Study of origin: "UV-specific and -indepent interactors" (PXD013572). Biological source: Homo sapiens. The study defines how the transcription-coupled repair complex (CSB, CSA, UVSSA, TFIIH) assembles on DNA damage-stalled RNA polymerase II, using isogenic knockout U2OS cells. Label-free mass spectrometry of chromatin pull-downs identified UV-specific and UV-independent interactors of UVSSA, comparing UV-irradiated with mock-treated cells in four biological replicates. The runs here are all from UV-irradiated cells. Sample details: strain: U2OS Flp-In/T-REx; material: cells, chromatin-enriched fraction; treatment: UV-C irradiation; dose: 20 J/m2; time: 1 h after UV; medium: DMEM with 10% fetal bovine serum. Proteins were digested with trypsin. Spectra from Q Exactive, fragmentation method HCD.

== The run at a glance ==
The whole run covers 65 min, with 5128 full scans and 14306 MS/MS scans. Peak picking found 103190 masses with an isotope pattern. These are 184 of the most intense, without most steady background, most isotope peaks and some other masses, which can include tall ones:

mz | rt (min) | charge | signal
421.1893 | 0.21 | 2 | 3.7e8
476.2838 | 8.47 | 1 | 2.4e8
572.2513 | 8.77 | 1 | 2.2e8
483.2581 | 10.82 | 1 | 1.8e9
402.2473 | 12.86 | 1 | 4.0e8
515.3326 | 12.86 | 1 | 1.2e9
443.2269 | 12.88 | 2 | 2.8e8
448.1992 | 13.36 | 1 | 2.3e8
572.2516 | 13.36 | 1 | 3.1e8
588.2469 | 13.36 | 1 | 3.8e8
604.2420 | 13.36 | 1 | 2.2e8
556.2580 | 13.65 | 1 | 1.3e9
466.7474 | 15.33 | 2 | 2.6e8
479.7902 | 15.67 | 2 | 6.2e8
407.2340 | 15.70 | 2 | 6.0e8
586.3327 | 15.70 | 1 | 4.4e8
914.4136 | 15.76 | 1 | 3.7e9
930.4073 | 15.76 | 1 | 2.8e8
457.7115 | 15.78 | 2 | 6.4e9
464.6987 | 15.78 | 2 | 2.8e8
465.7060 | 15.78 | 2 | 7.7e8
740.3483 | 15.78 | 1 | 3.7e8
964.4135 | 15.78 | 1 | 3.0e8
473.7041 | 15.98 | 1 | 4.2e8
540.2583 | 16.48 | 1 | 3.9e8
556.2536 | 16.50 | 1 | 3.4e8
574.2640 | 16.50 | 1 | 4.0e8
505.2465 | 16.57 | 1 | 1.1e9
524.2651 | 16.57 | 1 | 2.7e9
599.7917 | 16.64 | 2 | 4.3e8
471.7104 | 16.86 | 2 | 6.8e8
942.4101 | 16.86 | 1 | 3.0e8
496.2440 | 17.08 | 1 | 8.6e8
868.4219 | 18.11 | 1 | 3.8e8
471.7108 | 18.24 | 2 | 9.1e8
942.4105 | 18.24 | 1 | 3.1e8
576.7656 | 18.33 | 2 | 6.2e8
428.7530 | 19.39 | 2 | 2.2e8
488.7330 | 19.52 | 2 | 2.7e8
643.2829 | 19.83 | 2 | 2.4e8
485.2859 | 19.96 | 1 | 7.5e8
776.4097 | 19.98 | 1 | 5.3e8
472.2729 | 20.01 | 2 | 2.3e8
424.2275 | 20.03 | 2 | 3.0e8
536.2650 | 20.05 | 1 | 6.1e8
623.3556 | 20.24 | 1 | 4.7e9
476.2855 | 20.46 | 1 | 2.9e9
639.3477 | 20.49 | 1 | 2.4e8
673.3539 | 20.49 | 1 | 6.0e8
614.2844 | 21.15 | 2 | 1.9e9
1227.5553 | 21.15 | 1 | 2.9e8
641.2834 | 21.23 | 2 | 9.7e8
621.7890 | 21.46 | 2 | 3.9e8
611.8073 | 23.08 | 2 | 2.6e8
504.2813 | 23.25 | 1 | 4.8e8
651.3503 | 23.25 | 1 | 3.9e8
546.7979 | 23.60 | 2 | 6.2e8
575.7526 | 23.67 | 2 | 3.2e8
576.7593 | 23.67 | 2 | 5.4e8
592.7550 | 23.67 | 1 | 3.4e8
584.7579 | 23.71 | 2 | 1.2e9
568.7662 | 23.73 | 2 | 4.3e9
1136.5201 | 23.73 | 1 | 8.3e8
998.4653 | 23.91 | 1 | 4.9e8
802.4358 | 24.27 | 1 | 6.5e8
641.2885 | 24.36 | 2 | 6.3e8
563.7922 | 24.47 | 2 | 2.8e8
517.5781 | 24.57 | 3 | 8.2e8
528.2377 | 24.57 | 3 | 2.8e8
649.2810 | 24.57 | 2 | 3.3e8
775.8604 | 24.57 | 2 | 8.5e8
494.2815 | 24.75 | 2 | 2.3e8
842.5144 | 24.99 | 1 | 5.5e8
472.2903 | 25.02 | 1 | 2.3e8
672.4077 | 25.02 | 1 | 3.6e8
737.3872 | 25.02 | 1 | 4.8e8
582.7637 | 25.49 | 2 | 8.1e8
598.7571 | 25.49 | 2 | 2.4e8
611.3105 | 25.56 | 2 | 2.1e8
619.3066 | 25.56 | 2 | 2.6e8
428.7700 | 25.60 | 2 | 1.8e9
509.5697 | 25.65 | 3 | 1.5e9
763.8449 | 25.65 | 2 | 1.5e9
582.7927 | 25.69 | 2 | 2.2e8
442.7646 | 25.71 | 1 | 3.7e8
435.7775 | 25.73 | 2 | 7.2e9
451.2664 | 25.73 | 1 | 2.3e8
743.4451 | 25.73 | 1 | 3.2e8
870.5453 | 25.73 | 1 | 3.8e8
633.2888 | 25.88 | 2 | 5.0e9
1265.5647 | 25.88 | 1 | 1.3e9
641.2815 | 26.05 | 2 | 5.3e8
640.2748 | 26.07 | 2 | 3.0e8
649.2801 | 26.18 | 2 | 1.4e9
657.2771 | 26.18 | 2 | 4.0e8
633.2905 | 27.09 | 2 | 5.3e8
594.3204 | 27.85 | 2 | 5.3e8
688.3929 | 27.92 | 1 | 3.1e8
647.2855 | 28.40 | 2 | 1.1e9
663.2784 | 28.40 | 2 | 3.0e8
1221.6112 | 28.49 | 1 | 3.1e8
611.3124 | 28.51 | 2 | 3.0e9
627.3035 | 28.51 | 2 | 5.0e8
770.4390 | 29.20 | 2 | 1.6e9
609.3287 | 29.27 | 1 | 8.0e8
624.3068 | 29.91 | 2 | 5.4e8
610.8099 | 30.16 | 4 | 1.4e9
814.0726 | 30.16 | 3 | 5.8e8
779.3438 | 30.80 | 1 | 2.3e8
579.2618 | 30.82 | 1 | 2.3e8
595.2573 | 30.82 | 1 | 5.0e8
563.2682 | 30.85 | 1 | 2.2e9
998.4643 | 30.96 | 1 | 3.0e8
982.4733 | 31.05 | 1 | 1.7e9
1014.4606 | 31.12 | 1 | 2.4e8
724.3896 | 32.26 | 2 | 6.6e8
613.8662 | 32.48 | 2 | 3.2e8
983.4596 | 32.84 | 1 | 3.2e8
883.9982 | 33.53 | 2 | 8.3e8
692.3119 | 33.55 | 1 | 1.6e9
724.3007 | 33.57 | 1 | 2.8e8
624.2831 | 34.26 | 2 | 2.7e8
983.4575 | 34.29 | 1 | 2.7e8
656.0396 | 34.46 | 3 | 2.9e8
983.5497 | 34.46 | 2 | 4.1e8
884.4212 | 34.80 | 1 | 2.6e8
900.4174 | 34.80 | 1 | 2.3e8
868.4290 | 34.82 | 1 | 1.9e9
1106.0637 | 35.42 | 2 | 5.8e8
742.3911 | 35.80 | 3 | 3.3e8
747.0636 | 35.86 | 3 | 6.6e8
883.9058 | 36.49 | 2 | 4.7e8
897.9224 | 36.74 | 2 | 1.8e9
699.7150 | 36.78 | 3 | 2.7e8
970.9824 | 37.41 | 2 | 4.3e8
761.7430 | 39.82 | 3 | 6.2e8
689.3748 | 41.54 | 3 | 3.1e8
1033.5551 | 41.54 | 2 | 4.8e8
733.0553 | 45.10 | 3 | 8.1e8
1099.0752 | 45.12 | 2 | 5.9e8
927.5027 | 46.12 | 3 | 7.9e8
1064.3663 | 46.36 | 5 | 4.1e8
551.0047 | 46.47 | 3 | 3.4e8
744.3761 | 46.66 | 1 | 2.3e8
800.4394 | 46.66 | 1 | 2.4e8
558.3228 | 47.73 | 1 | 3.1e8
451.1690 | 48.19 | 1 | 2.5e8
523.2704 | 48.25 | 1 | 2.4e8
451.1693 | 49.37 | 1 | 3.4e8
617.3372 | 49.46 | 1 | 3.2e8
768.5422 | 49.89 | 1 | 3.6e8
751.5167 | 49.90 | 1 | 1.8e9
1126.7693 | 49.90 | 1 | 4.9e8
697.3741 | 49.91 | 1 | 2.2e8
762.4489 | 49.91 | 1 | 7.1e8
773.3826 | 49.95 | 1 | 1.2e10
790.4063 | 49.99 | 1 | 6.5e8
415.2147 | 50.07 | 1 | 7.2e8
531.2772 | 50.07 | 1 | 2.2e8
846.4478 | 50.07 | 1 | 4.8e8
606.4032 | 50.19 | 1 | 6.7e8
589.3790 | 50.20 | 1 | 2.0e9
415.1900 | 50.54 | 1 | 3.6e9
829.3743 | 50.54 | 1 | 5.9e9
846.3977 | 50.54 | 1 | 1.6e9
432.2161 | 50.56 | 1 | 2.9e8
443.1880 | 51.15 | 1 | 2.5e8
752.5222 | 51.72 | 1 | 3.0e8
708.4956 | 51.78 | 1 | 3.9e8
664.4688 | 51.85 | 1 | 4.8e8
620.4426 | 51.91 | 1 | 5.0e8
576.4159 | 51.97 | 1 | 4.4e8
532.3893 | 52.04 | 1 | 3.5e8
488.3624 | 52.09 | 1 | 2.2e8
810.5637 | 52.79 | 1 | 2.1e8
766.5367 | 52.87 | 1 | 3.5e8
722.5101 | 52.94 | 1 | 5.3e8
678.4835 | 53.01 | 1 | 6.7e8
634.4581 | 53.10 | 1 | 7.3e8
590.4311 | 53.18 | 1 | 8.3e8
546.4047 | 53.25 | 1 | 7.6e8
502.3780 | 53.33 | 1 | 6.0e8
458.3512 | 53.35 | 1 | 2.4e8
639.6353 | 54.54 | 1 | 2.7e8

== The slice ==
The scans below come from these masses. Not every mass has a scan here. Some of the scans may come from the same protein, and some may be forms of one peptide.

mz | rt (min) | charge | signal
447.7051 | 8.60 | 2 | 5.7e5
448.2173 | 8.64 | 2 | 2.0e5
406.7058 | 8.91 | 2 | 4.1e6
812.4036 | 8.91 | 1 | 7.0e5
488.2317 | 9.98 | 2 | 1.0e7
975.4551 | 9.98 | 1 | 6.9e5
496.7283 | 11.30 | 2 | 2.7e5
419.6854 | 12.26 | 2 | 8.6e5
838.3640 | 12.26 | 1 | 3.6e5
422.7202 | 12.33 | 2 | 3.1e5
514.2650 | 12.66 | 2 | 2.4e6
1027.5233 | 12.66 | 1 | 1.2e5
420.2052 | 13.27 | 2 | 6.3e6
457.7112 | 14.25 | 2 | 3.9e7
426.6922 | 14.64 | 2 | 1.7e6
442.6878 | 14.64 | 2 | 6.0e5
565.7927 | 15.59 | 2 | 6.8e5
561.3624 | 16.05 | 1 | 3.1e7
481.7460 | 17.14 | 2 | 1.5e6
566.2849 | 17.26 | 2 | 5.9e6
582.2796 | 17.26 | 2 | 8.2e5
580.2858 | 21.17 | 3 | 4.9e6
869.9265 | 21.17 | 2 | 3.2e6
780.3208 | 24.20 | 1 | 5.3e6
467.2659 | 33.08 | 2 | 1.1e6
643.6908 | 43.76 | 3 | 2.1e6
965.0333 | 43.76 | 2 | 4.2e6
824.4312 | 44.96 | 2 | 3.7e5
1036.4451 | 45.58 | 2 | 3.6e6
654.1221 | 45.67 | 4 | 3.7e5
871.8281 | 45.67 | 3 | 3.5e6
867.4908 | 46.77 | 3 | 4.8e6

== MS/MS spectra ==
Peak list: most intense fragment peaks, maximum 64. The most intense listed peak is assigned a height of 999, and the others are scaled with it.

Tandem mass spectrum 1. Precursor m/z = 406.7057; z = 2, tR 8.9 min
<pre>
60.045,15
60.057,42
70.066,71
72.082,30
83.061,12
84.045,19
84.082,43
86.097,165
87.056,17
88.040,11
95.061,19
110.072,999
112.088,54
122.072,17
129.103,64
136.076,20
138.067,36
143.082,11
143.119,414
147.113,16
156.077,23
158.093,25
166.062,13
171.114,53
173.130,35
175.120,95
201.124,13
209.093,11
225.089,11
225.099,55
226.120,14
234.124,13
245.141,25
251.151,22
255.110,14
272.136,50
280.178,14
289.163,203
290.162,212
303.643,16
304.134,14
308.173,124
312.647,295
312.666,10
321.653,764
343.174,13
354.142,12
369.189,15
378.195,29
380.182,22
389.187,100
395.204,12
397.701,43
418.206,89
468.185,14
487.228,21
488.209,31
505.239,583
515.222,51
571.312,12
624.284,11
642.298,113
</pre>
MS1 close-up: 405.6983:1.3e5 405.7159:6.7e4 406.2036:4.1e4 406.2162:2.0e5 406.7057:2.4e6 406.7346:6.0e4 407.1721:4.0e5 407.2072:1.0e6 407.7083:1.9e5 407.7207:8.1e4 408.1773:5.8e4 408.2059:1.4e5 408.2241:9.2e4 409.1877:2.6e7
Proposed sequence: GLHSENR
Probability: 99%
From: Mitotic interactor and substrate of PLK1 (MISP, Q8IVT2)
Fragment assignments: 110.072 (immonium H) | 321.653 (y5 2+) | 505.239 (y4) | 143.119 (a2) | 312.647 (y5-H2O 2+) | 290.162 (b3-H2O) | 289.163 (y2) | 86.097 (immonium L/I) | 308.173 (b3) | 642.298 (y5) | 175.120 (y1) | 418.206 (y3) | 225.099 (HS internal) | 112.088 (immonium R-NH3) | 171.114 (b2) | 272.136 (y2-NH3) | 397.701 (precursor-H2O 2+) | 488.209 (y4-NH3) | 378.195 (y6 2+) | 158.093 (y1-NH3) | 251.151 (LH internal) | 487.228 (y4-H2O) | 84.045 (immonium E-H2O) | 87.056 (immonium N) | 60.045 (immonium S) | 369.189 (y6-H2O 2+) | 468.185 (HSEN internal) | 280.178 (a3) | 354.142 (HSE internal) | 395.204 (b4) | 624.284 (y5-H2O)

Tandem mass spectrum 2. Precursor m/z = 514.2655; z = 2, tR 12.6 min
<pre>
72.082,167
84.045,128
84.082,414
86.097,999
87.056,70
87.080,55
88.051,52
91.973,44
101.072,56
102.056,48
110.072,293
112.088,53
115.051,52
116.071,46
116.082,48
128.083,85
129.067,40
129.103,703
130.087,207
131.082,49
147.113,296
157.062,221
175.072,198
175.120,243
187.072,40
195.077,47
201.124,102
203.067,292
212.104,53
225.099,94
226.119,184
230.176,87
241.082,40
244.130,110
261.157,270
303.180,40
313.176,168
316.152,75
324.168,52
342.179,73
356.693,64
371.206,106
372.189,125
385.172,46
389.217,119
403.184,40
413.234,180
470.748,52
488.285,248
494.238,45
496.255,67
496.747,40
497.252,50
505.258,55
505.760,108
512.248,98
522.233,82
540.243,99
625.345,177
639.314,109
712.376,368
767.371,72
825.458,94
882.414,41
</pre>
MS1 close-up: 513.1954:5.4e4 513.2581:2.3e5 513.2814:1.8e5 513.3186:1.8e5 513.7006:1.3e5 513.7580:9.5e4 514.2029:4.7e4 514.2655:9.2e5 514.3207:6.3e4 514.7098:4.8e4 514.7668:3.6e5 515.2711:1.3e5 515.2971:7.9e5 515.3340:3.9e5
Proposed sequence: SDLSHVQNK
Probability: 99%
From: Heterogeneous nuclear ribonucleoprotein R (HNRNPR, O43390) (or a close relative)
Fragment assignments: 86.097 (immonium L/I) | 129.103 (y1-H2O) | 84.082 (immonium K-NH3) | 712.376 (y6) | 147.113 (y1) | 110.072 (immonium H) | 203.067 (b2) | 261.157 (y2) | 488.285 (y4) | 130.087 (y1-NH3) | 175.072 (a2) | 413.234 (y7 2+) | 625.345 (y5) | 313.176 (y5 2+) | 72.082 (immonium V) | 84.045 (immonium Q-NH3) | 372.189 (y3-NH3) | 389.217 (y3) | 244.130 (y2-NH3) | 639.314 (b6) | 371.206 (y3-H2O) | 201.124 (LS internal) | 540.243 (b5) | 512.248 (a5) | 825.458 (y7) | 225.099 (SH internal) | 522.233 (b5-H2O) | 316.152 (b3) | 342.179 (VQN internal) | 767.371 (b7) | 87.056 (immonium N) | 356.693 (y6 2+) | 101.072 (immonium Q) | 505.258 (precursor-H2O 2+) | 470.748 (y8 2+) | 324.168 (SHV internal) | 385.172 (b4-H2O) | 403.184 (b4)

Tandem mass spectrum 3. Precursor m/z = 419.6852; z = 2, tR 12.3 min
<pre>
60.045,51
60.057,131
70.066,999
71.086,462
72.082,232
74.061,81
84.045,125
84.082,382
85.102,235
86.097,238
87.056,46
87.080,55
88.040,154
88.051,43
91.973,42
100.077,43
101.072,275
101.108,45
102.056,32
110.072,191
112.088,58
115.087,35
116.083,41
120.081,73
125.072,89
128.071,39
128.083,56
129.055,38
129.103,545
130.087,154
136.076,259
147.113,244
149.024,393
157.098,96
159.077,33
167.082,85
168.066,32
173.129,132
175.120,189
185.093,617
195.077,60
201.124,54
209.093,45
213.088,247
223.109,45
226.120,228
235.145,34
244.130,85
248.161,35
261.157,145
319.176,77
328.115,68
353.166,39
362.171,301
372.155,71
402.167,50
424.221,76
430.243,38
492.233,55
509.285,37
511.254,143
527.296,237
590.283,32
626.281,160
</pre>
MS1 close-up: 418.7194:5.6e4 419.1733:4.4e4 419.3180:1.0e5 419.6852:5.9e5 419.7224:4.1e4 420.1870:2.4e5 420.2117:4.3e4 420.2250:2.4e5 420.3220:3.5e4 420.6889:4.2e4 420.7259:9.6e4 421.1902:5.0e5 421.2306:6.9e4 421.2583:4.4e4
Proposed sequence: DPDSYNK
Probability: 99%
From: Transcriptional enhancer factor TEF-1 (TEAD1, P28347)
Fragment assignments: 70.066 (immonium P) | 185.093 (a2) | 129.103 (y1-H2O) | 84.082 (immonium K-NH3) | 362.171 (y6 2+) | 136.076 (immonium Y) | 213.088 (b2) | 147.113 (y1) | 626.281 (y5) | 130.087 (y1-NH3) | 88.040 (a1) | 261.157 (y2) | 511.254 (y4) | 244.130 (y2-NH3) | 424.221 (y3) | 328.115 (b3) | 195.077 (b2-H2O) | 60.045 (immonium S) | 87.056 (immonium N) | 101.108 (immonium K) | 353.166 (y6-H2O 2+)

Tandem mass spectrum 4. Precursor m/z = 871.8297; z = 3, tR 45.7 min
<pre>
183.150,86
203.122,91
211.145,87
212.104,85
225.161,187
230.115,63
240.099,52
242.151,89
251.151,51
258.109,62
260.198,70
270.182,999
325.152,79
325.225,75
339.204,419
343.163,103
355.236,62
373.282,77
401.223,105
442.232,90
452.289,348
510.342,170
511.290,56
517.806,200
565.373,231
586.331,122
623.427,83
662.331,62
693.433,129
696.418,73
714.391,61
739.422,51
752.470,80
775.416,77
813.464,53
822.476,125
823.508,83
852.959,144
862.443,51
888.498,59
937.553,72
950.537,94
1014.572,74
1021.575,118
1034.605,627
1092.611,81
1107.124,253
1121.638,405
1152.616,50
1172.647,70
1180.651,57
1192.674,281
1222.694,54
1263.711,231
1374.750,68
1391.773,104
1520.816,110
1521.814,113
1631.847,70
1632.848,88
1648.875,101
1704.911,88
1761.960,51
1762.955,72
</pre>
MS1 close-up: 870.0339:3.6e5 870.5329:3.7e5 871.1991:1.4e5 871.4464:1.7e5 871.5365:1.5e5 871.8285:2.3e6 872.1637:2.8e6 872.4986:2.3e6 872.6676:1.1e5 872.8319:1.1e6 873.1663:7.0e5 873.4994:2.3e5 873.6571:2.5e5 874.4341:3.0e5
Proposed sequence: AVVMPLQLIQEQAASPNAEIHILK
Probability: 99%
From: Kinesin-like protein KIF22 (KIF22, Q14807)
Fragment assignments: 270.182 (b3) | 1034.605 (y9) | 339.204 (PLQ internal) | 1121.638 (y10) | 452.289 (PLQL internal) | 1192.674 (y11) | 1107.124 (y20 2+) | 565.373 (PLQLI internal) | 1263.711 (y12) | 517.806 (y9 2+) | 510.342 (y4) | 693.433 (PLQLIQ internal) | 1521.814 (y14 isotope) | 1520.816 (y14) | 401.223 (b4) | 1391.773 (y13) | 1648.875 (y15) | 242.151 (LQ internal) | 1632.848 (y15-NH3 isotope) | 211.145 (PL internal) | 183.150 (PL-CO internal) | 212.104 (PN internal) | 623.427 (y5) | 823.508 (y7) | 752.470 (y6) | 373.282 (y3) | 1762.955 (y16 isotope) | 937.553 (y8) | 1631.847 (y15-NH3) | 1172.647 (y21 2+) | 260.198 (y2) | 1374.750 (y13-NH3) | 230.115 (AAS internal) | 258.109 (QE internal) | 662.331 (PNAEIH internal) | 355.236 (LQL internal) | 1222.694 (b11) | 240.099 (QE-H2O internal) | 251.151 (IH internal) | 739.422 (b7) | 1761.960 (y16)

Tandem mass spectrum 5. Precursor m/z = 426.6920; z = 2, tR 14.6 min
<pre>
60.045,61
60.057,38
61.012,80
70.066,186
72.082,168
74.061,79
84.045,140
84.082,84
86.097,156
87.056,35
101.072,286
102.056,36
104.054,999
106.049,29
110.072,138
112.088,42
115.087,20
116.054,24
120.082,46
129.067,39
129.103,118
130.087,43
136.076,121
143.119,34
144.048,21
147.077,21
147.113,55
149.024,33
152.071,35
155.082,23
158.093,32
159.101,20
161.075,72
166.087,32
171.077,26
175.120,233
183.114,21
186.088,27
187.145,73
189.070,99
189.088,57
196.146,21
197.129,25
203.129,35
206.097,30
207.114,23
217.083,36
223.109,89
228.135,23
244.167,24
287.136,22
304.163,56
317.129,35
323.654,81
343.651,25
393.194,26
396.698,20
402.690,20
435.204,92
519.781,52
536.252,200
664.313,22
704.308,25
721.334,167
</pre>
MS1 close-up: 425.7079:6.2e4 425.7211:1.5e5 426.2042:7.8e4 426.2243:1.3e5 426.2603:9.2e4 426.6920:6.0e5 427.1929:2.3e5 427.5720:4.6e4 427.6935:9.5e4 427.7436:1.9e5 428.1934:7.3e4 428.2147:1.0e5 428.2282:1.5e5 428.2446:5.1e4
Proposed sequence: MGQTMER
Probability: 99%
From: Heterogeneous nuclear ribonucleoprotein M (HNRNPM, P52272)
Fragment assignments: 104.054 (immonium M) | 101.072 (immonium Q) | 175.120 (y1) | 536.252 (y4) | 721.334 (y6) | 84.045 (immonium E-H2O) | 189.070 (b2) | 435.204 (y3) | 323.654 (y5-H2O 2+) | 74.061 (immonium T) | 161.075 (a2) | 304.163 (y2) | 112.088 (immonium R-NH3) | 102.056 (immonium E) | 317.129 (b3) | 158.093 (y1-NH3) | 186.088 (GQ internal) | 704.308 (y6-NH3) | 664.313 (y5) | 287.136 (y2-NH3)

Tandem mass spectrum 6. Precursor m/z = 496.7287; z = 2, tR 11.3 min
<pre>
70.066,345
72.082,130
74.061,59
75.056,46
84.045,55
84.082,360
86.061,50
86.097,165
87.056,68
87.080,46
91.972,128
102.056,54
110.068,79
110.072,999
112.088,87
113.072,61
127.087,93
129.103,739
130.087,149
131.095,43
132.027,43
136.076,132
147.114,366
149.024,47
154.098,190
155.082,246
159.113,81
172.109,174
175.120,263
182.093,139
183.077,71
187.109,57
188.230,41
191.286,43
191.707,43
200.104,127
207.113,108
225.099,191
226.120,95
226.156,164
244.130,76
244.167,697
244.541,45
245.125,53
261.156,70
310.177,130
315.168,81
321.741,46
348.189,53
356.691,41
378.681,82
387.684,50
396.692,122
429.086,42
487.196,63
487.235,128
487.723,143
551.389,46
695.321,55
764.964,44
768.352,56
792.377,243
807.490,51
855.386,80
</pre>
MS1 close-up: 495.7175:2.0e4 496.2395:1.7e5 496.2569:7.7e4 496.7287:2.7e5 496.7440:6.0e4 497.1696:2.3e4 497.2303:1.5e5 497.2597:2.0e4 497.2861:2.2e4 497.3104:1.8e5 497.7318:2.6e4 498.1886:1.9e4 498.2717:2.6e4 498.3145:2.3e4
Proposed sequence: HSFDSASNK
Probability: 99%
From: N-acetyltransferase ESCO1 (ESCO1, Q5FWF5)
Fragment assignments: 110.072 (immonium H) | 129.103 (y1-H2O) | 147.114 (y1) | 84.082 (immonium K-NH3) | 225.099 (b2) | 130.087 (y1-NH3) | 487.723 (precursor-H2O 2+) | 855.386 (y8) | 244.130 (y2-NH3) | 261.156 (y2) | 87.056 (immonium N) | 487.196 (b4) | 768.352 (y7) | 348.189 (y3)

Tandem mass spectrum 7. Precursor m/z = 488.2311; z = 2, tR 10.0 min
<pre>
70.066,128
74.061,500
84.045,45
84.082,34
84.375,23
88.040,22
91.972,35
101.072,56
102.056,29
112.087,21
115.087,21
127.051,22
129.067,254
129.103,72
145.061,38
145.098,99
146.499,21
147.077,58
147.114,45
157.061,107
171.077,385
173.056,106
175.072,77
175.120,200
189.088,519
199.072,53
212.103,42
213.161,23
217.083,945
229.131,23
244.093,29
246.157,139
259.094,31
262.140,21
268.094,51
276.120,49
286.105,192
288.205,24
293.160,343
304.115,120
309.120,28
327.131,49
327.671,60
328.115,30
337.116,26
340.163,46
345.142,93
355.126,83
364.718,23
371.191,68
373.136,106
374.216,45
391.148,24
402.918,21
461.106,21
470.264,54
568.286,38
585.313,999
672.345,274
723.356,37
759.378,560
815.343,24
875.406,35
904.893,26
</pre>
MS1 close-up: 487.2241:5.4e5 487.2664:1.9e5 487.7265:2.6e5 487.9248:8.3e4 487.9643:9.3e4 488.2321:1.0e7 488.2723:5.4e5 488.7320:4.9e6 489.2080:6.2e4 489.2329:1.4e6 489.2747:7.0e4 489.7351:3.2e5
Proposed sequence: TDSSPNQAR
Probability: 99%
From: Polypyrimidine tract-binding protein 1 (PTBP1, P26599)
Fragment assignments: 585.313 (y5) | 217.083 (b2) | 759.378 (y7) | 189.088 (a2) | 74.061 (a1) | 293.160 (y5 2+) | 672.345 (y6) | 175.120 (y1) | 286.105 (b3-H2O) | 246.157 (y2) | 70.066 (immonium P) | 304.115 (b3) | 157.061 (SS-H2O internal) | 373.136 (b4-H2O) | 175.072 (SS internal) | 371.191 (y7-H2O 2+) | 327.671 (y6-H2O 2+) | 147.077 (SS-CO internal) | 101.072 (immonium Q) | 199.072 (b2-H2O) | 276.120 (a3) | 340.163 (PNQ internal) | 374.216 (y3) | 84.045 (immonium Q-NH3) | 212.103 (PN internal) | 568.286 (y5-NH3) | 391.148 (b4) | 229.131 (y2-NH3) | 88.040 (immonium D) | 112.087 (immonium R-NH3)

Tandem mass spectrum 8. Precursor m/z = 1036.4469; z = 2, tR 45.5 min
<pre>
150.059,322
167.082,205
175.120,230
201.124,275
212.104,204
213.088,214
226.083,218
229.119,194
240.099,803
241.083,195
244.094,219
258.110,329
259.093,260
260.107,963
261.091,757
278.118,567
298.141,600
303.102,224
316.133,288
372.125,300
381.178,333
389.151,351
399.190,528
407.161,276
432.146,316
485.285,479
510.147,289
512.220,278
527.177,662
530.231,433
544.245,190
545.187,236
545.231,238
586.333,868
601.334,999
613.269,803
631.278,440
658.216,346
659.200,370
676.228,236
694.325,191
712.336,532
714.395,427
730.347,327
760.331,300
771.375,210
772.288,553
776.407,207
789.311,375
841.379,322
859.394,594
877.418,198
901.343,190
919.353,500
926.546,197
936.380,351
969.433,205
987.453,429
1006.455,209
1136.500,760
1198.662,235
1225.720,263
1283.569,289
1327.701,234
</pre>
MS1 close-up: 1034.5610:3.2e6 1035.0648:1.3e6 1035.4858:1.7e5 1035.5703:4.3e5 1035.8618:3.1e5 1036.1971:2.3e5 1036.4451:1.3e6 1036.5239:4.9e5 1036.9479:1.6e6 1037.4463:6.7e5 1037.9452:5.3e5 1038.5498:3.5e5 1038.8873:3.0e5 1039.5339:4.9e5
Proposed sequence: no confident match

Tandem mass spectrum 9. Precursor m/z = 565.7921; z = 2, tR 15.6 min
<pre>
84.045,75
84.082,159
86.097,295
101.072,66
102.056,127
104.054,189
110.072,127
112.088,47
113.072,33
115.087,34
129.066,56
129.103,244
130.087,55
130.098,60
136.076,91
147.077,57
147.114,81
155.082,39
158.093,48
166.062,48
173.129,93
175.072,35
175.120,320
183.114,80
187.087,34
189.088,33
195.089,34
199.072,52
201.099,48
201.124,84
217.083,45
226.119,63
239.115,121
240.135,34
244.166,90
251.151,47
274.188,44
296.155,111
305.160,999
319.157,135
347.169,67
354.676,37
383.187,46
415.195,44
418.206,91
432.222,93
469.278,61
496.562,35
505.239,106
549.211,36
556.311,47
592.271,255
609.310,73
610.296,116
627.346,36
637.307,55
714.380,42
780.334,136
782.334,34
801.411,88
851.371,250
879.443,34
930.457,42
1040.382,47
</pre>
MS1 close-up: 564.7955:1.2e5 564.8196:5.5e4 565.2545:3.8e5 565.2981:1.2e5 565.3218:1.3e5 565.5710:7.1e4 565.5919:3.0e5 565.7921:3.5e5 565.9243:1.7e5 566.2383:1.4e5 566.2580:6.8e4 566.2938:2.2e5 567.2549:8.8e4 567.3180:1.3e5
Proposed sequence: LSESSASPQPK
Probability: 99%
From: MSL complex subunit 3 (MSL3, Q8N5Y2)
Fragment assignments: 86.097 (immonium L/I) | 129.103 (y1-H2O) | 84.082 (immonium K-NH3) | 102.056 (immonium E) | 173.129 (a2) | 244.166 (y2) | 801.411 (y8) | 201.124 (b2) | 147.114 (y1) | 183.114 (b2-H2O) | 84.045 (immonium E-H2O) | 101.072 (immonium Q) | 469.278 (y4) | 130.087 (y1-NH3) | 556.311 (y5) | 714.380 (y7) | 930.457 (y9) | 627.346 (y6)

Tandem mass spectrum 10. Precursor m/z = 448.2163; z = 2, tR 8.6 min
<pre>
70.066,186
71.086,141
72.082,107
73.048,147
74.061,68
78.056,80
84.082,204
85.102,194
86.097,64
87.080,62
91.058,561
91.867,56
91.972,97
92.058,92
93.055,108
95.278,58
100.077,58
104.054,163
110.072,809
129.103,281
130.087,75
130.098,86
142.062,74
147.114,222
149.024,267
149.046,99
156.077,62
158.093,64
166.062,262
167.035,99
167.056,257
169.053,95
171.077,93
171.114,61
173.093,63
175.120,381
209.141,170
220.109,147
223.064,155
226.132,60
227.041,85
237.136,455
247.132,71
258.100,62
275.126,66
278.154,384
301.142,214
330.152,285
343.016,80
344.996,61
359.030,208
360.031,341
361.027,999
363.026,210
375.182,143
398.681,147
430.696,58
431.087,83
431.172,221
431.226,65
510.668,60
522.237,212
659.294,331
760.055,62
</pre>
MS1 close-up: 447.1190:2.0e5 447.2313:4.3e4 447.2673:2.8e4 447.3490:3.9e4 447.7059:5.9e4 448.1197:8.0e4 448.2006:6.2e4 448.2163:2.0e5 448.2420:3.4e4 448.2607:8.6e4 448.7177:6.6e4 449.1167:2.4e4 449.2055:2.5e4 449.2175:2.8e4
Proposed sequence: VHHMSER
Probability: 95%
From: BTB/POZ domain-containing protein KCTD6 (KCTD6, Q8NC69)
Fragment assignments: 110.072 (immonium H) | 237.136 (b2) | 175.120 (y1) | 659.294 (y5) | 330.152 (y5 2+) | 522.237 (y4) | 209.141 (a2) | 104.054 (immonium M) | 398.681 (y6 2+) | 72.082 (immonium V) | 158.093 (y1-NH3)

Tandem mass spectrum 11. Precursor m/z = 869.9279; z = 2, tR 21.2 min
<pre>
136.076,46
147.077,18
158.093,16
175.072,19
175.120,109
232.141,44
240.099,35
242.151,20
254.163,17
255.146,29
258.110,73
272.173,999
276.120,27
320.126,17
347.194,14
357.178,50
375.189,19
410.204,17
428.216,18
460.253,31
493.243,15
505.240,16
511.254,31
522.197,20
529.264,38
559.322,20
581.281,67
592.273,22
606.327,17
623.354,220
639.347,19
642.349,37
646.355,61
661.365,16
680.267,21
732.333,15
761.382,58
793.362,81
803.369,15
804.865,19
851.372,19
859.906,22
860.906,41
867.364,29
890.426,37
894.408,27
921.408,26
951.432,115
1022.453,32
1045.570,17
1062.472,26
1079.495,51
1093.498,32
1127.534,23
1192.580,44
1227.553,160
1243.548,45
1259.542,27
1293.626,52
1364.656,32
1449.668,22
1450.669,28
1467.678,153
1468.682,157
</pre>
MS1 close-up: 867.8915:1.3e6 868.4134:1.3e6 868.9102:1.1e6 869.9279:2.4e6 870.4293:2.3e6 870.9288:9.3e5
Proposed sequence: SSTVATLQGTPDHGDPR
Probability: 99%
From: Mitotic interactor and substrate of PLK1 (MISP, Q8IVT2)
Fragment assignments: 272.173 (y2) | 1468.682 (b15 isotope) | 1467.678 (b15) | 951.432 (y9) | 175.120 (y1) | 793.362 (y7) | 258.110 (b3-H2O) | 581.281 (y5) | 1293.626 (y12) | 1079.495 (y10) | 357.178 (b4-H2O) | 1192.580 (y11) | 529.264 (b6-H2O) | 642.349 (b7-H2O) | 1364.656 (y13) | 255.146 (y2-NH3) | 1450.669 (b15-H2O isotope) | 276.120 (b3) | 894.408 (y8) | 1062.472 (y10-NH3) | 1449.668 (b15-H2O) | 522.197 (PDHGD internal) | 242.151 (LQ internal) | 175.072 (b2) | 375.189 (b4) | 147.077 (a2) | 428.216 (b5-H2O) | 254.163 (y2-H2O) | 158.093 (y1-NH3) | 347.194 (a4)

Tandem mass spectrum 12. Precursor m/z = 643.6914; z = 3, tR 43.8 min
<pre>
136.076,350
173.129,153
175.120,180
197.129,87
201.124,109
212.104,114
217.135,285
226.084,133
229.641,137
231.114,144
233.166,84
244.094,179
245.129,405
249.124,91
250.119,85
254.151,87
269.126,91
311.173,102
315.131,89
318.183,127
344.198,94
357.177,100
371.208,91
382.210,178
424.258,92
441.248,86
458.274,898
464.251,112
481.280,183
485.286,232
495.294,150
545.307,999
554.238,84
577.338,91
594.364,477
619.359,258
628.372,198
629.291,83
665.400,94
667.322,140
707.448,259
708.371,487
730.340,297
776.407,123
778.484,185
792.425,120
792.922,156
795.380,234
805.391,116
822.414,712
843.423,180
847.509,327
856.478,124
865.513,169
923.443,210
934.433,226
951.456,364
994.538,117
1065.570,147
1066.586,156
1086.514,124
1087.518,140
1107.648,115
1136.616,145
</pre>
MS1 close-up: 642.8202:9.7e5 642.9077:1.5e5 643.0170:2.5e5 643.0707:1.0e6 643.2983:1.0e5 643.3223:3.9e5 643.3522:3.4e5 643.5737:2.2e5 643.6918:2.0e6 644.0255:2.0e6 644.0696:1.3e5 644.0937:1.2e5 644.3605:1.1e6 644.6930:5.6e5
Proposed sequence: LPNGLVIASLENYSPVSR
Probability: 99%
From: Cytochrome b-c1 complex subunit 2, mitochondrial (UQCRC2, P22695)
Fragment assignments: 545.307 (y5) | 458.274 (y4) | 822.414 (y7) | 708.371 (y6) | 594.364 (b6) | 951.456 (y8) | 136.076 (immonium Y) | 847.509 (b9-H2O) | 707.448 (b7) | 934.433 (y8-NH3) | 778.484 (b8) | 481.280 (PNGLV internal) | 175.120 (y1) | 244.094 (EN internal) | 382.210 (b4) | 865.513 (b9) | 173.129 (SL-CO internal) | 495.294 (b5) | 229.641 (y4 2+) | 226.084 (EN-H2O internal) | 805.391 (y7-NH3) | 1107.648 (b11) | 212.104 (PN internal) | 201.124 (SL internal) | 357.177 (LEN internal) | 344.198 (y3-NH3) | 269.126 (PNG internal) | 577.338 (b6-NH3) | 197.129 (PV internal) | 441.248 (y4-NH3)

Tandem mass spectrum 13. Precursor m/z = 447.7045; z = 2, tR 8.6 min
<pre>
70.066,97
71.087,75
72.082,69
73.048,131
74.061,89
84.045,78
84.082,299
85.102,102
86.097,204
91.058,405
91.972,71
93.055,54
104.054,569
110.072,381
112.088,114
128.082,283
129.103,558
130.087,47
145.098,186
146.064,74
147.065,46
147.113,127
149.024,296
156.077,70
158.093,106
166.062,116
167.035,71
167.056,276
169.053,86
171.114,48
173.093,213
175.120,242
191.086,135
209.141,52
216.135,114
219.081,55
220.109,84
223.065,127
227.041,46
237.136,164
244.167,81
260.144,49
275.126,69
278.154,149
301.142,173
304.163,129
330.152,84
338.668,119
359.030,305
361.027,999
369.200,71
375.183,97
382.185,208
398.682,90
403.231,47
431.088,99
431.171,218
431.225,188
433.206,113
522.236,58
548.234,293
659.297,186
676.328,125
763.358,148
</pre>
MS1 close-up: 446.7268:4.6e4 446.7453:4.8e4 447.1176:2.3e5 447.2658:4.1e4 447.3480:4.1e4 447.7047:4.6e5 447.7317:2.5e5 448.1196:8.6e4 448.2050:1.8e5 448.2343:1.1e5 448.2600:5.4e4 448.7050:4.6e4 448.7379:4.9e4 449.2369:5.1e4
Proposed sequence: MSKDEER
Probability: 99%
From: Nuclear factor 1 C-type (NFIC, P08651) (or a close relative)
Fragment assignments: 104.054 (immonium M) | 84.082 (immonium K-NH3) | 548.234 (y4) | 175.120 (y1) | 382.185 (y6 2+) | 659.297 (y5-NH3) | 763.358 (y6) | 191.086 (a2) | 304.163 (y2) | 676.328 (y5) | 338.668 (y5 2+) | 112.088 (immonium R-NH3) | 433.206 (y3) | 158.093 (y1-NH3) | 330.152 (b3-NH3) | 84.045 (immonium E-H2O) | 219.081 (b2)

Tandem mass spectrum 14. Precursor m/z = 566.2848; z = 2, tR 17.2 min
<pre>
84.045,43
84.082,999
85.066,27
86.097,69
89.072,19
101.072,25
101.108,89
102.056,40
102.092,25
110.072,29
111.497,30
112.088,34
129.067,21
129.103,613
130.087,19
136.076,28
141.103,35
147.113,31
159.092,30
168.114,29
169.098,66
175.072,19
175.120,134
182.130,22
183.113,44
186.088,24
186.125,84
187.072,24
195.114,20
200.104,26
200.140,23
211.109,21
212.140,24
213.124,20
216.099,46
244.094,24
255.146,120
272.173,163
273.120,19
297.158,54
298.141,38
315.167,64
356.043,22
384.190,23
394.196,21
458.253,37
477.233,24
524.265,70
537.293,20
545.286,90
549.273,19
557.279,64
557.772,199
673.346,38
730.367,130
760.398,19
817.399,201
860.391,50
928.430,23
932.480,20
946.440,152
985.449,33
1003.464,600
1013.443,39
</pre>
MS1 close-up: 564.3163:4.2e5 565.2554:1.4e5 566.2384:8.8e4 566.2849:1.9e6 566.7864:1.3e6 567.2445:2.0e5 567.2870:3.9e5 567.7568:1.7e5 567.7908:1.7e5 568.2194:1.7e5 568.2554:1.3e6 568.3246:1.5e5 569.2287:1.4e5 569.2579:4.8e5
Proposed sequence: KGESGQSWPR
Probability: 99%
From: Prostaglandin E synthase 3 (PTGES3, Q15185)
Fragment assignments: 84.082 (immonium K-NH3) | 1003.464 (y9) | 817.399 (y7) | 557.772 (precursor-NH3 2+) | 272.173 (y2) | 946.440 (y8) | 175.120 (y1) | 730.367 (y6) | 255.146 (y2-NH3) | 545.286 (y4) | 101.108 (a1) | 186.125 (b2) | 169.098 (b2-NH3) | 557.279 (precursor-H2O 2+) | 315.167 (b3) | 297.158 (b3-H2O) | 860.391 (b8) | 216.099 (QS internal) | 84.045 (immonium E-H2O) | 102.056 (immonium E) | 673.346 (y5) | 298.141 (b3-NH3) | 458.253 (y3) | 112.088 (immonium R-NH3) | 985.449 (y9-H2O) | 159.092 (immonium W) | 168.114 (b2-H2O) | 101.072 (immonium Q) | 186.088 (GQ internal) | 187.072 (GE internal) | 928.430 (y8-H2O) | 384.190 (b4-H2O) | 273.120 (SGQ internal)

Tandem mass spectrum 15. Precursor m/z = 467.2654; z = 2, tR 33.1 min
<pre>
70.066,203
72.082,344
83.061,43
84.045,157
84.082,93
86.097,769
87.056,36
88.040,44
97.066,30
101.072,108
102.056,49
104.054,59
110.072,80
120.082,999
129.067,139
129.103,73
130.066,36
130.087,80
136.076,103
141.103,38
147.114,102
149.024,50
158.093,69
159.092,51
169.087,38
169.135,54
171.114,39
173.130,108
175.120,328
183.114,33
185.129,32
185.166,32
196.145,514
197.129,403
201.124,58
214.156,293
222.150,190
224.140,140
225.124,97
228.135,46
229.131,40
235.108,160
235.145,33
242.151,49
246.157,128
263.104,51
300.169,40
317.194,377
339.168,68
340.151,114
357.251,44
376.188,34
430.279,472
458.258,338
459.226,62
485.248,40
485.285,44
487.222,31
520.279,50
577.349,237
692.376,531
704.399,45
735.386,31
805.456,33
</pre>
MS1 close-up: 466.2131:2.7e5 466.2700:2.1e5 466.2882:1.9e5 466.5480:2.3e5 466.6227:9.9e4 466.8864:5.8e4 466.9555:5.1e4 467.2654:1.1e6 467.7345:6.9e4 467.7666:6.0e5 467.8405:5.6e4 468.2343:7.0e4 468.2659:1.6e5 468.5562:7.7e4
Proposed sequence: QIDFLAAR
Probability: 99%
From: Mitotic interactor and substrate of PLK1 (MISP, Q8IVT2)
Fragment assignments: 120.082 (immonium F) | 86.097 (immonium L/I) | 692.376 (y6) | 430.279 (y4) | 317.194 (y3) | 458.258 (precursor-H2O 2+) | 175.120 (y1) | 214.156 (a2) | 577.349 (y5) | 235.108 (DF-CO internal) | 84.045 (immonium Q-NH3) | 224.140 (b2-H2O) | 246.157 (y2) | 340.151 (b3-NH3) | 101.072 (a1) | 225.124 (b2-NH3) | 158.093 (y1-NH3) | 339.168 (b3-H2O) | 263.104 (DF internal) | 242.151 (b2) | 88.040 (immonium D) | 229.131 (y2-NH3) | 300.169 (y3-NH3) | 376.188 (IDF internal) | 805.456 (y7) | 185.129 (LA internal) | 487.222 (b4-NH3)

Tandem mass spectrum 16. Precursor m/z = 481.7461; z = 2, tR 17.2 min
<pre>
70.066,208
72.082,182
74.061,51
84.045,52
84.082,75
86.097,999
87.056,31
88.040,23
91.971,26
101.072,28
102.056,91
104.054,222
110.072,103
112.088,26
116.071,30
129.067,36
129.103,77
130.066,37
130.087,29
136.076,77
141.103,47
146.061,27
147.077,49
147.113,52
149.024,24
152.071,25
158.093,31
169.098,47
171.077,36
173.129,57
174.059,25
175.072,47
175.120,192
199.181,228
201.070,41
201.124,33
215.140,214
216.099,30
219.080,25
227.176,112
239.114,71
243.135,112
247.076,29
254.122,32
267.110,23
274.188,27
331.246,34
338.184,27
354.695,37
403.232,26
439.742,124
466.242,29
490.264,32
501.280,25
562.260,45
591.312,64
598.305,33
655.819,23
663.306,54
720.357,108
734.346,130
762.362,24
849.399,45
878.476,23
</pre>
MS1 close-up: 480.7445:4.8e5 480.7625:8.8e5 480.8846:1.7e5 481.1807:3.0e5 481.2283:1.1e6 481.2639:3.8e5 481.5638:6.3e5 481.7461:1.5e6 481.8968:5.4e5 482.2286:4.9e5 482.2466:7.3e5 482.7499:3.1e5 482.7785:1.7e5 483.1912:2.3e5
Proposed sequence: LEETSVER
Probability: 99%
From: N-acetyltransferase ESCO1 (ESCO1, Q5FWF5)
Fragment assignments: 86.097 (immonium L/I) | 215.140 (a2) | 175.120 (y1) | 72.082 (immonium V) | 243.135 (b2) | 720.357 (y6) | 102.056 (immonium E) | 591.312 (y5) | 84.045 (immonium E-H2O) | 74.061 (immonium T) | 849.399 (y7) | 490.264 (y4) | 158.093 (y1-NH3) | 403.232 (y3) | 112.088 (immonium R-NH3)

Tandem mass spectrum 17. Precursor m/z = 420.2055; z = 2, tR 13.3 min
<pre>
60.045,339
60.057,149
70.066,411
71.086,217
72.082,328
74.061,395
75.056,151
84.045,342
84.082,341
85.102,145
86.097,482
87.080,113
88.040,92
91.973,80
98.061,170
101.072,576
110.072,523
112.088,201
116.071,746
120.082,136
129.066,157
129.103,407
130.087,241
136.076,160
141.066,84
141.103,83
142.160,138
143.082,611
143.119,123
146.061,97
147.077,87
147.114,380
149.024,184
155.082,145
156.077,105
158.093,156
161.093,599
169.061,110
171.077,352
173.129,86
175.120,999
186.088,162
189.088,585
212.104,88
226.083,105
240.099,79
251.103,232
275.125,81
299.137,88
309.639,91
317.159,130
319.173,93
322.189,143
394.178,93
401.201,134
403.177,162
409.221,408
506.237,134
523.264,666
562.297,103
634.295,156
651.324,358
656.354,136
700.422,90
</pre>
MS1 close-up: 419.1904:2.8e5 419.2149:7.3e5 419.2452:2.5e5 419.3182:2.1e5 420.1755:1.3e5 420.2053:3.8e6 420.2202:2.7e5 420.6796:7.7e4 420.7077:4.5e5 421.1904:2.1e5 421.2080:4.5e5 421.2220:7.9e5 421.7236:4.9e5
Proposed sequence: STQNSFR
Probability: 99%
From: ATP-dependent DNA helicase Q1 (RECQL, P46063)
Fragment assignments: 175.120 (y1) | 523.264 (y4) | 161.093 (a2) | 189.088 (b2) | 101.072 (immonium Q) | 409.221 (y3) | 74.061 (immonium T) | 651.324 (y5) | 171.077 (b2-H2O) | 84.045 (immonium Q-NH3) | 60.045 (a1) | 112.088 (immonium R-NH3) | 158.093 (y1-NH3) | 634.295 (y5-NH3) | 322.189 (y2) | 120.082 (immonium F) | 506.237 (y4-NH3) | 317.159 (y5-H2O 2+) | 299.137 (b3-H2O)

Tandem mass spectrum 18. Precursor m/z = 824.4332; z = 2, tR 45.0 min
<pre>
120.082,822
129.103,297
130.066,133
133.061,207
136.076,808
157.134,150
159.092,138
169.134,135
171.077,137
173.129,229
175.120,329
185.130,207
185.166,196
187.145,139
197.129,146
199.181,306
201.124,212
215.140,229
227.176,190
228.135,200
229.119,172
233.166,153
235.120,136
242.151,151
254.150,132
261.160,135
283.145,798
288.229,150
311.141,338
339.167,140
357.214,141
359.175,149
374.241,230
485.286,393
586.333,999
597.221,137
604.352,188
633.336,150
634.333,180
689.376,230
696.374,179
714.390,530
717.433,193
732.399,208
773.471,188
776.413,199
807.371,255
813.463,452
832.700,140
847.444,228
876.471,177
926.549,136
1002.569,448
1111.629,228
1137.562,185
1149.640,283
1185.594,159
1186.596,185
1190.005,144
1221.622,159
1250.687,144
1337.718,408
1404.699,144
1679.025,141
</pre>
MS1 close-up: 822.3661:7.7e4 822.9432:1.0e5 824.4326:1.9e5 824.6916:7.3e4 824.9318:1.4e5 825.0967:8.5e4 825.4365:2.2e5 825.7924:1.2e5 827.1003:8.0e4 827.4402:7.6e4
Proposed sequence: YFSTFGEVLMVQVK
Probability: 99%
From: TAR DNA-binding protein 43 (TARDBP, Q13148)
Fragment assignments: 120.082 (immonium F) | 136.076 (immonium Y) | 283.145 (a2) | 1002.569 (y9) | 1337.718 (y12) | 311.141 (b2) | 129.103 (y1-H2O) | 1149.640 (y10) | 374.241 (y3) | 717.433 (y6) | 604.352 (y5) | 359.175 (MVQ internal) | 1250.687 (y11) | 357.214 (y3-NH3)

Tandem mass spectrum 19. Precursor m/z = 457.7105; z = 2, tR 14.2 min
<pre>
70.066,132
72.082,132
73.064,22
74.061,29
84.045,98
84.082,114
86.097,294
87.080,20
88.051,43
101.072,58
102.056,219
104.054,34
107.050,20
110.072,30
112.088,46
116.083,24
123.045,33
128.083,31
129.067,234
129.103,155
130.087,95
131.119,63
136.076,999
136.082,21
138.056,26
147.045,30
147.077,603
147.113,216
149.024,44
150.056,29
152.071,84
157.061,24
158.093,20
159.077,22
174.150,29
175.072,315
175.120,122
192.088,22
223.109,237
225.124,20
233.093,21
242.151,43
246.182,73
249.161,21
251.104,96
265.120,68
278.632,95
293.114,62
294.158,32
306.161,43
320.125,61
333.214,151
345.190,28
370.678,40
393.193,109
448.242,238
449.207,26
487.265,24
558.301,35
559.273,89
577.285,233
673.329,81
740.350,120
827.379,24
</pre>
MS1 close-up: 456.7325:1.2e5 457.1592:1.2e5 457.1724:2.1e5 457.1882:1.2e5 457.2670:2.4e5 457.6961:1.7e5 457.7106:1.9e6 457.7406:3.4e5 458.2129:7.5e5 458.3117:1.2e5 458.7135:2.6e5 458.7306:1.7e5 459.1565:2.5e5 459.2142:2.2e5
Proposed sequence: SSPSYAM[+15.9949]R
Probability: 98%
From: Nesprin-2 (SYNE2, Q8WXH0)
Fragment assignments: 136.076 (immonium Y) | 147.077 (a2) | 175.072 (b2) | 70.066 (immonium P) | 175.120 (y1) | 740.350 (y6) | 393.193 (y3) | 278.632 (y4 2+) | 112.088 (immonium R-NH3) | 370.678 (y6 2+) | 104.054 (immonium M) | 827.379 (y7) | 157.061 (b2-H2O) | 158.093 (y1-NH3)

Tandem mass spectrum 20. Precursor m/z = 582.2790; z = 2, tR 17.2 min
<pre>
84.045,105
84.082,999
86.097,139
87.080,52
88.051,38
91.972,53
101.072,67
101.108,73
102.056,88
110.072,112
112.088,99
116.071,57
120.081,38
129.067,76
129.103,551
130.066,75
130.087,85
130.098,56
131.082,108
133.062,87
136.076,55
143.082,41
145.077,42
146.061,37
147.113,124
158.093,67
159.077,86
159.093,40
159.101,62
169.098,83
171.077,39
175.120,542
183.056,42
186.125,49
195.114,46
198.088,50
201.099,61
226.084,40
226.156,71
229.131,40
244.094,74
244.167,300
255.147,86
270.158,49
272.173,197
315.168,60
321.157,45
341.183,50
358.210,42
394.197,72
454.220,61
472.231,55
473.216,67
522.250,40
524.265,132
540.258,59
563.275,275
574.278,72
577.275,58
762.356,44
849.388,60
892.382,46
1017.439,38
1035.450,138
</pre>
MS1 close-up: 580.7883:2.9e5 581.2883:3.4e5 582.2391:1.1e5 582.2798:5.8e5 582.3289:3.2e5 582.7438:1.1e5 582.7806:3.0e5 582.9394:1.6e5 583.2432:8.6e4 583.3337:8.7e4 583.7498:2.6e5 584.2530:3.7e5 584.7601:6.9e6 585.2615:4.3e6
Compared with scan 14, this peptide measures about 31.99 Da heavier. The peaks in common include scan 14's b2, b3, y1 and y2. Shifted by that mass: scan 14's b8 to 892.382, y4 to 577.275, y6 to 762.356, y7 to 849.388, y9 to 1035.450.
Proposed sequence: KGESGQSW[+31.9898]PR
Probability: 90%
From: Prostaglandin E synthase 3 (PTGES3, Q15185)
Fragment assignments: 84.082 (immonium K-NH3) | 175.120 (y1) | 272.173 (y2) | 1035.450 (y9) | 84.045 (immonium E-H2O) | 112.088 (immonium R-NH3) | 102.056 (immonium E) | 255.147 (y2-NH3) | 169.098 (b2-NH3) | 101.108 (a1) | 158.093 (y1-NH3) | 101.072 (immonium Q) | 473.216 (y3-NH3) | 315.168 (b3) | 849.388 (y7) | 577.275 (y4) | 472.231 (y3-H2O) | 186.125 (b2) | 892.382 (b8) | 762.356 (y6) | 159.093 (immonium W) | 1017.439 (y9-H2O)

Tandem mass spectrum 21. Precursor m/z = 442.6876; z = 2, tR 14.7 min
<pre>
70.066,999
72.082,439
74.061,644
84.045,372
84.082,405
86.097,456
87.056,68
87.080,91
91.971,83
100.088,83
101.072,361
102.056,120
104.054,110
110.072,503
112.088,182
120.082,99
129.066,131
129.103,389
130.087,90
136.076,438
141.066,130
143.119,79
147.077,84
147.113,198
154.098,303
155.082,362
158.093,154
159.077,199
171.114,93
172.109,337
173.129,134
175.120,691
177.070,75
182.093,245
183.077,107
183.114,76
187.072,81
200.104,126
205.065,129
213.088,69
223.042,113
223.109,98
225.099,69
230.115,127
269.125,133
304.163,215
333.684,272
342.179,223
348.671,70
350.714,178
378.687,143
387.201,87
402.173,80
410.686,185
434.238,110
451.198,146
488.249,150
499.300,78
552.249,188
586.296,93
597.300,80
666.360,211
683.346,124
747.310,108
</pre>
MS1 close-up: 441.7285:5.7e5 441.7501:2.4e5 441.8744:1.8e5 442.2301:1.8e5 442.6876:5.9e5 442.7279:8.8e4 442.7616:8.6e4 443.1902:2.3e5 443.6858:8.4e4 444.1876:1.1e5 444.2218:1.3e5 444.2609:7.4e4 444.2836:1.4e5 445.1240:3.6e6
Proposed sequence: M[+15.9949]GQTM[+15.9949]ER
Probability: 90%
From: Heterogeneous nuclear ribonucleoprotein M (HNRNPM, P52272)
Fragment assignments: 175.120 (y1) | 74.061 (immonium T) | 84.045 (immonium E-H2O) | 101.072 (immonium Q) | 304.163 (y2) | 552.249 (y4) | 410.686 (precursor-CH4SO 2+) | 112.088 (immonium R-NH3) | 158.093 (y1-NH3) | 488.249 (y4-CH4SO) | 451.198 (y3) | 269.125 (b3-CH4SO) | 141.066 (b2-CH4SO) | 205.065 (b2) | 102.056 (immonium E) | 104.054 (immonium M) | 387.201 (y3-CH4SO) | 177.070 (a2)

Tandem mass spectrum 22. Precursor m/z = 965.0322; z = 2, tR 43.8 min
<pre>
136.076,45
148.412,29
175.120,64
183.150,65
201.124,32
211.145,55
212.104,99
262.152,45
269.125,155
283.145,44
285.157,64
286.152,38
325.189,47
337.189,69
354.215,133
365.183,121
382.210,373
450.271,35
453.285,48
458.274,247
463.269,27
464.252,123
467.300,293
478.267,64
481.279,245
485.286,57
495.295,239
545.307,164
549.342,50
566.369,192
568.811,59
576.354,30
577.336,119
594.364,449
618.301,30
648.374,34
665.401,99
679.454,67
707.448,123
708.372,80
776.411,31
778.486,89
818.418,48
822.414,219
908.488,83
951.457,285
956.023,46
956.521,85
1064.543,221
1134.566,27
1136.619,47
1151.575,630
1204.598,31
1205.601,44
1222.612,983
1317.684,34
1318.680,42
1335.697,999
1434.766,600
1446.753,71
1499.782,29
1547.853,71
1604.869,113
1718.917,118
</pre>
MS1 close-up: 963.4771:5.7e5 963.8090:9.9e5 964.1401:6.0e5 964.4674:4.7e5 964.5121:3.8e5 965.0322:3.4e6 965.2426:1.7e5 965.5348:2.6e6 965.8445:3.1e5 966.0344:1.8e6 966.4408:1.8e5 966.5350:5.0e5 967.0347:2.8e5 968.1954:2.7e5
Same neutral mass as scan 12, at another charge and at about the same time. Recurring here: that scan's b7, b8, y1, y4, y5, y6, y7 and y8.
Proposed sequence: LPNGLVIASLENYSPVSR
Probability: 99%
From: Cytochrome b-c1 complex subunit 2, mitochondrial (UQCRC2, P22695)
Fragment assignments: 1335.697 (y12) | 1222.612 (y11) | 1151.575 (y10) | 1434.766 (y13) | 594.364 (b6) | 382.210 (b4) | 467.300 (a5) | 951.457 (y8) | 458.274 (y4) | 481.279 (PNGLV internal) | 495.295 (b5) | 1064.543 (y9) | 822.414 (y7) | 566.369 (a6) | 545.307 (y5) | 269.125 (PNG internal) | 354.215 (a4) | 707.448 (b7) | 365.183 (b4-NH3) | 577.336 (b6-NH3) | 1718.917 (y16) | 1604.869 (y15) | 212.104 (PN internal) | 778.486 (b8) | 956.521 (precursor-NH3 2+) | 908.488 (y17 2+) | 708.372 (y6) | 1547.853 (y14) | 679.454 (a7) | 183.150 (a2) | 285.157 (NGL internal) | 175.120 (y1) | 478.267 (b5-NH3) | 211.145 (b2) | 325.189 (b3) | 956.023 (precursor-H2O 2+) | 136.076 (immonium Y) | 262.152 (y2) | 1205.601 (y11-H2O isotope) | 1318.680 (y12-NH3) | 1317.684 (y12-H2O) | 201.124 (SL internal) | 1204.598 (y11-H2O) | 576.354 (b6-H2O)

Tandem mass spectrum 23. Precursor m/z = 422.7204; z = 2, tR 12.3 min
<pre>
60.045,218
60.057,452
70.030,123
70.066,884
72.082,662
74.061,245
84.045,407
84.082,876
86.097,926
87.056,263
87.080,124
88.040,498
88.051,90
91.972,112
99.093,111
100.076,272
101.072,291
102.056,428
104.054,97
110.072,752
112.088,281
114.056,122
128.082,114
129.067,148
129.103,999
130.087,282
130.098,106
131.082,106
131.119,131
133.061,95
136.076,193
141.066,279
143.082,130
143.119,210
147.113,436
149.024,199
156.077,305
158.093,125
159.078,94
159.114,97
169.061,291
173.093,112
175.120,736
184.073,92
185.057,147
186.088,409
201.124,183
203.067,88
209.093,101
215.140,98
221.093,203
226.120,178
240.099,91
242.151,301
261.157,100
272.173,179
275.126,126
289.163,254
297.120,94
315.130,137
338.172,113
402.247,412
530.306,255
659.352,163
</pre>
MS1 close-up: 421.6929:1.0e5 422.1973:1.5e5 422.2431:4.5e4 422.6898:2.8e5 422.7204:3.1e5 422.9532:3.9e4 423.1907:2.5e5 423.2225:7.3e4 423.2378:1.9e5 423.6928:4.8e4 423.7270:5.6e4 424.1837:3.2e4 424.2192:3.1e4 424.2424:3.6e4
Proposed sequence: ANEQLNR
Probability: 98%
From: N-acetyltransferase ESCO1 (ESCO1, Q5FWF5)
Fragment assignments: 86.097 (immonium L/I) | 175.120 (y1) | 102.056 (immonium E) | 402.247 (y3) | 186.088 (b2) | 84.045 (immonium E-H2O) | 101.072 (immonium Q) | 169.061 (b2-NH3) | 112.088 (immonium R-NH3) | 87.056 (immonium N) | 530.306 (y4) | 289.163 (y2) | 659.352 (y5) | 315.130 (b3) | 158.093 (a2) | 297.120 (b3-H2O)

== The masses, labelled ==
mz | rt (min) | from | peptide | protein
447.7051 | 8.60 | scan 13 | MSKDEER | NFIC (or a close relative)
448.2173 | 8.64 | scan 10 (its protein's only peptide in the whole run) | VHHMSER | KCTD6 (rests on one peptide)
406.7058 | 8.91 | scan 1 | GLHSENR | MISP
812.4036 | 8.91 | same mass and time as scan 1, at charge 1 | GLHSENR | MISP
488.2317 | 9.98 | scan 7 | TDSSPNQAR | PTBP1
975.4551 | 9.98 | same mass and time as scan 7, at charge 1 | TDSSPNQAR | PTBP1
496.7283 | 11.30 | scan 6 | HSFDSASNK | ESCO1
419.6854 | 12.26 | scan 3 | DPDSYNK | TEAD1
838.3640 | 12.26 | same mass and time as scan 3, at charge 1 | DPDSYNK | TEAD1
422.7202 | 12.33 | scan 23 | ANEQLNR | ESCO1
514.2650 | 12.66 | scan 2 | SDLSHVQNK | HNRNPR (or a close relative)
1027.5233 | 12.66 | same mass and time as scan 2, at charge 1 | SDLSHVQNK | HNRNPR (or a close relative)
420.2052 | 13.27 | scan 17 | STQNSFR | RECQL
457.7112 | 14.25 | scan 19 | SSPSYAM[+15.9949]R | SYNE2
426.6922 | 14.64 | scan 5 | MGQTMER | HNRNPM
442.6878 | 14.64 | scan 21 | M[+15.9949]GQTM[+15.9949]ER | HNRNPM
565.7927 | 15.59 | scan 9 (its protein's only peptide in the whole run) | LSESSASPQPK | MSL3 (rests on one peptide)
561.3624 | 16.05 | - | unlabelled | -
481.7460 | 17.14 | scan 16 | LEETSVER | ESCO1
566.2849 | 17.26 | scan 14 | KGESGQSWPR | PTGES3
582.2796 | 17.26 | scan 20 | KGESGQSW[+31.9898]PR | PTGES3
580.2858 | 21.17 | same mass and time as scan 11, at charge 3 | SSTVATLQGTPDHGDPR | MISP
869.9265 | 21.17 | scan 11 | SSTVATLQGTPDHGDPR | MISP
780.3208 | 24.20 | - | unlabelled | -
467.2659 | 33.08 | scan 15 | QIDFLAAR | MISP
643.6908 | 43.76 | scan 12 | LPNGLVIASLENYSPVSR | UQCRC2
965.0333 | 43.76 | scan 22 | LPNGLVIASLENYSPVSR | UQCRC2
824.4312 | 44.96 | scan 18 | YFSTFGEVLMVQVK | TARDBP
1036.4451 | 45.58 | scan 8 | unlabelled | -
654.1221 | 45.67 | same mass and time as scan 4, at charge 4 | AVVMPLQLIQEQAASPNAEIHILK | KIF22
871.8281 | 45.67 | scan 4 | AVVMPLQLIQEQAASPNAEIHILK | KIF22
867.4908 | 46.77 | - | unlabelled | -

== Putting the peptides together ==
- Scans 1, 11 and 15: 3 peptides of Mitotic interactor and substrate of PLK1 (MISP, Q8IVT2). These scans cover residues 81-87, 155-171 and 190-197 of its 679 residues.
- Scans 6, 16 and 23: 3 peptides of N-acetyltransferase ESCO1 (ESCO1, Q5FWF5). These scans cover residues 114-120, 341-348 and 502-510 of its 840 residues.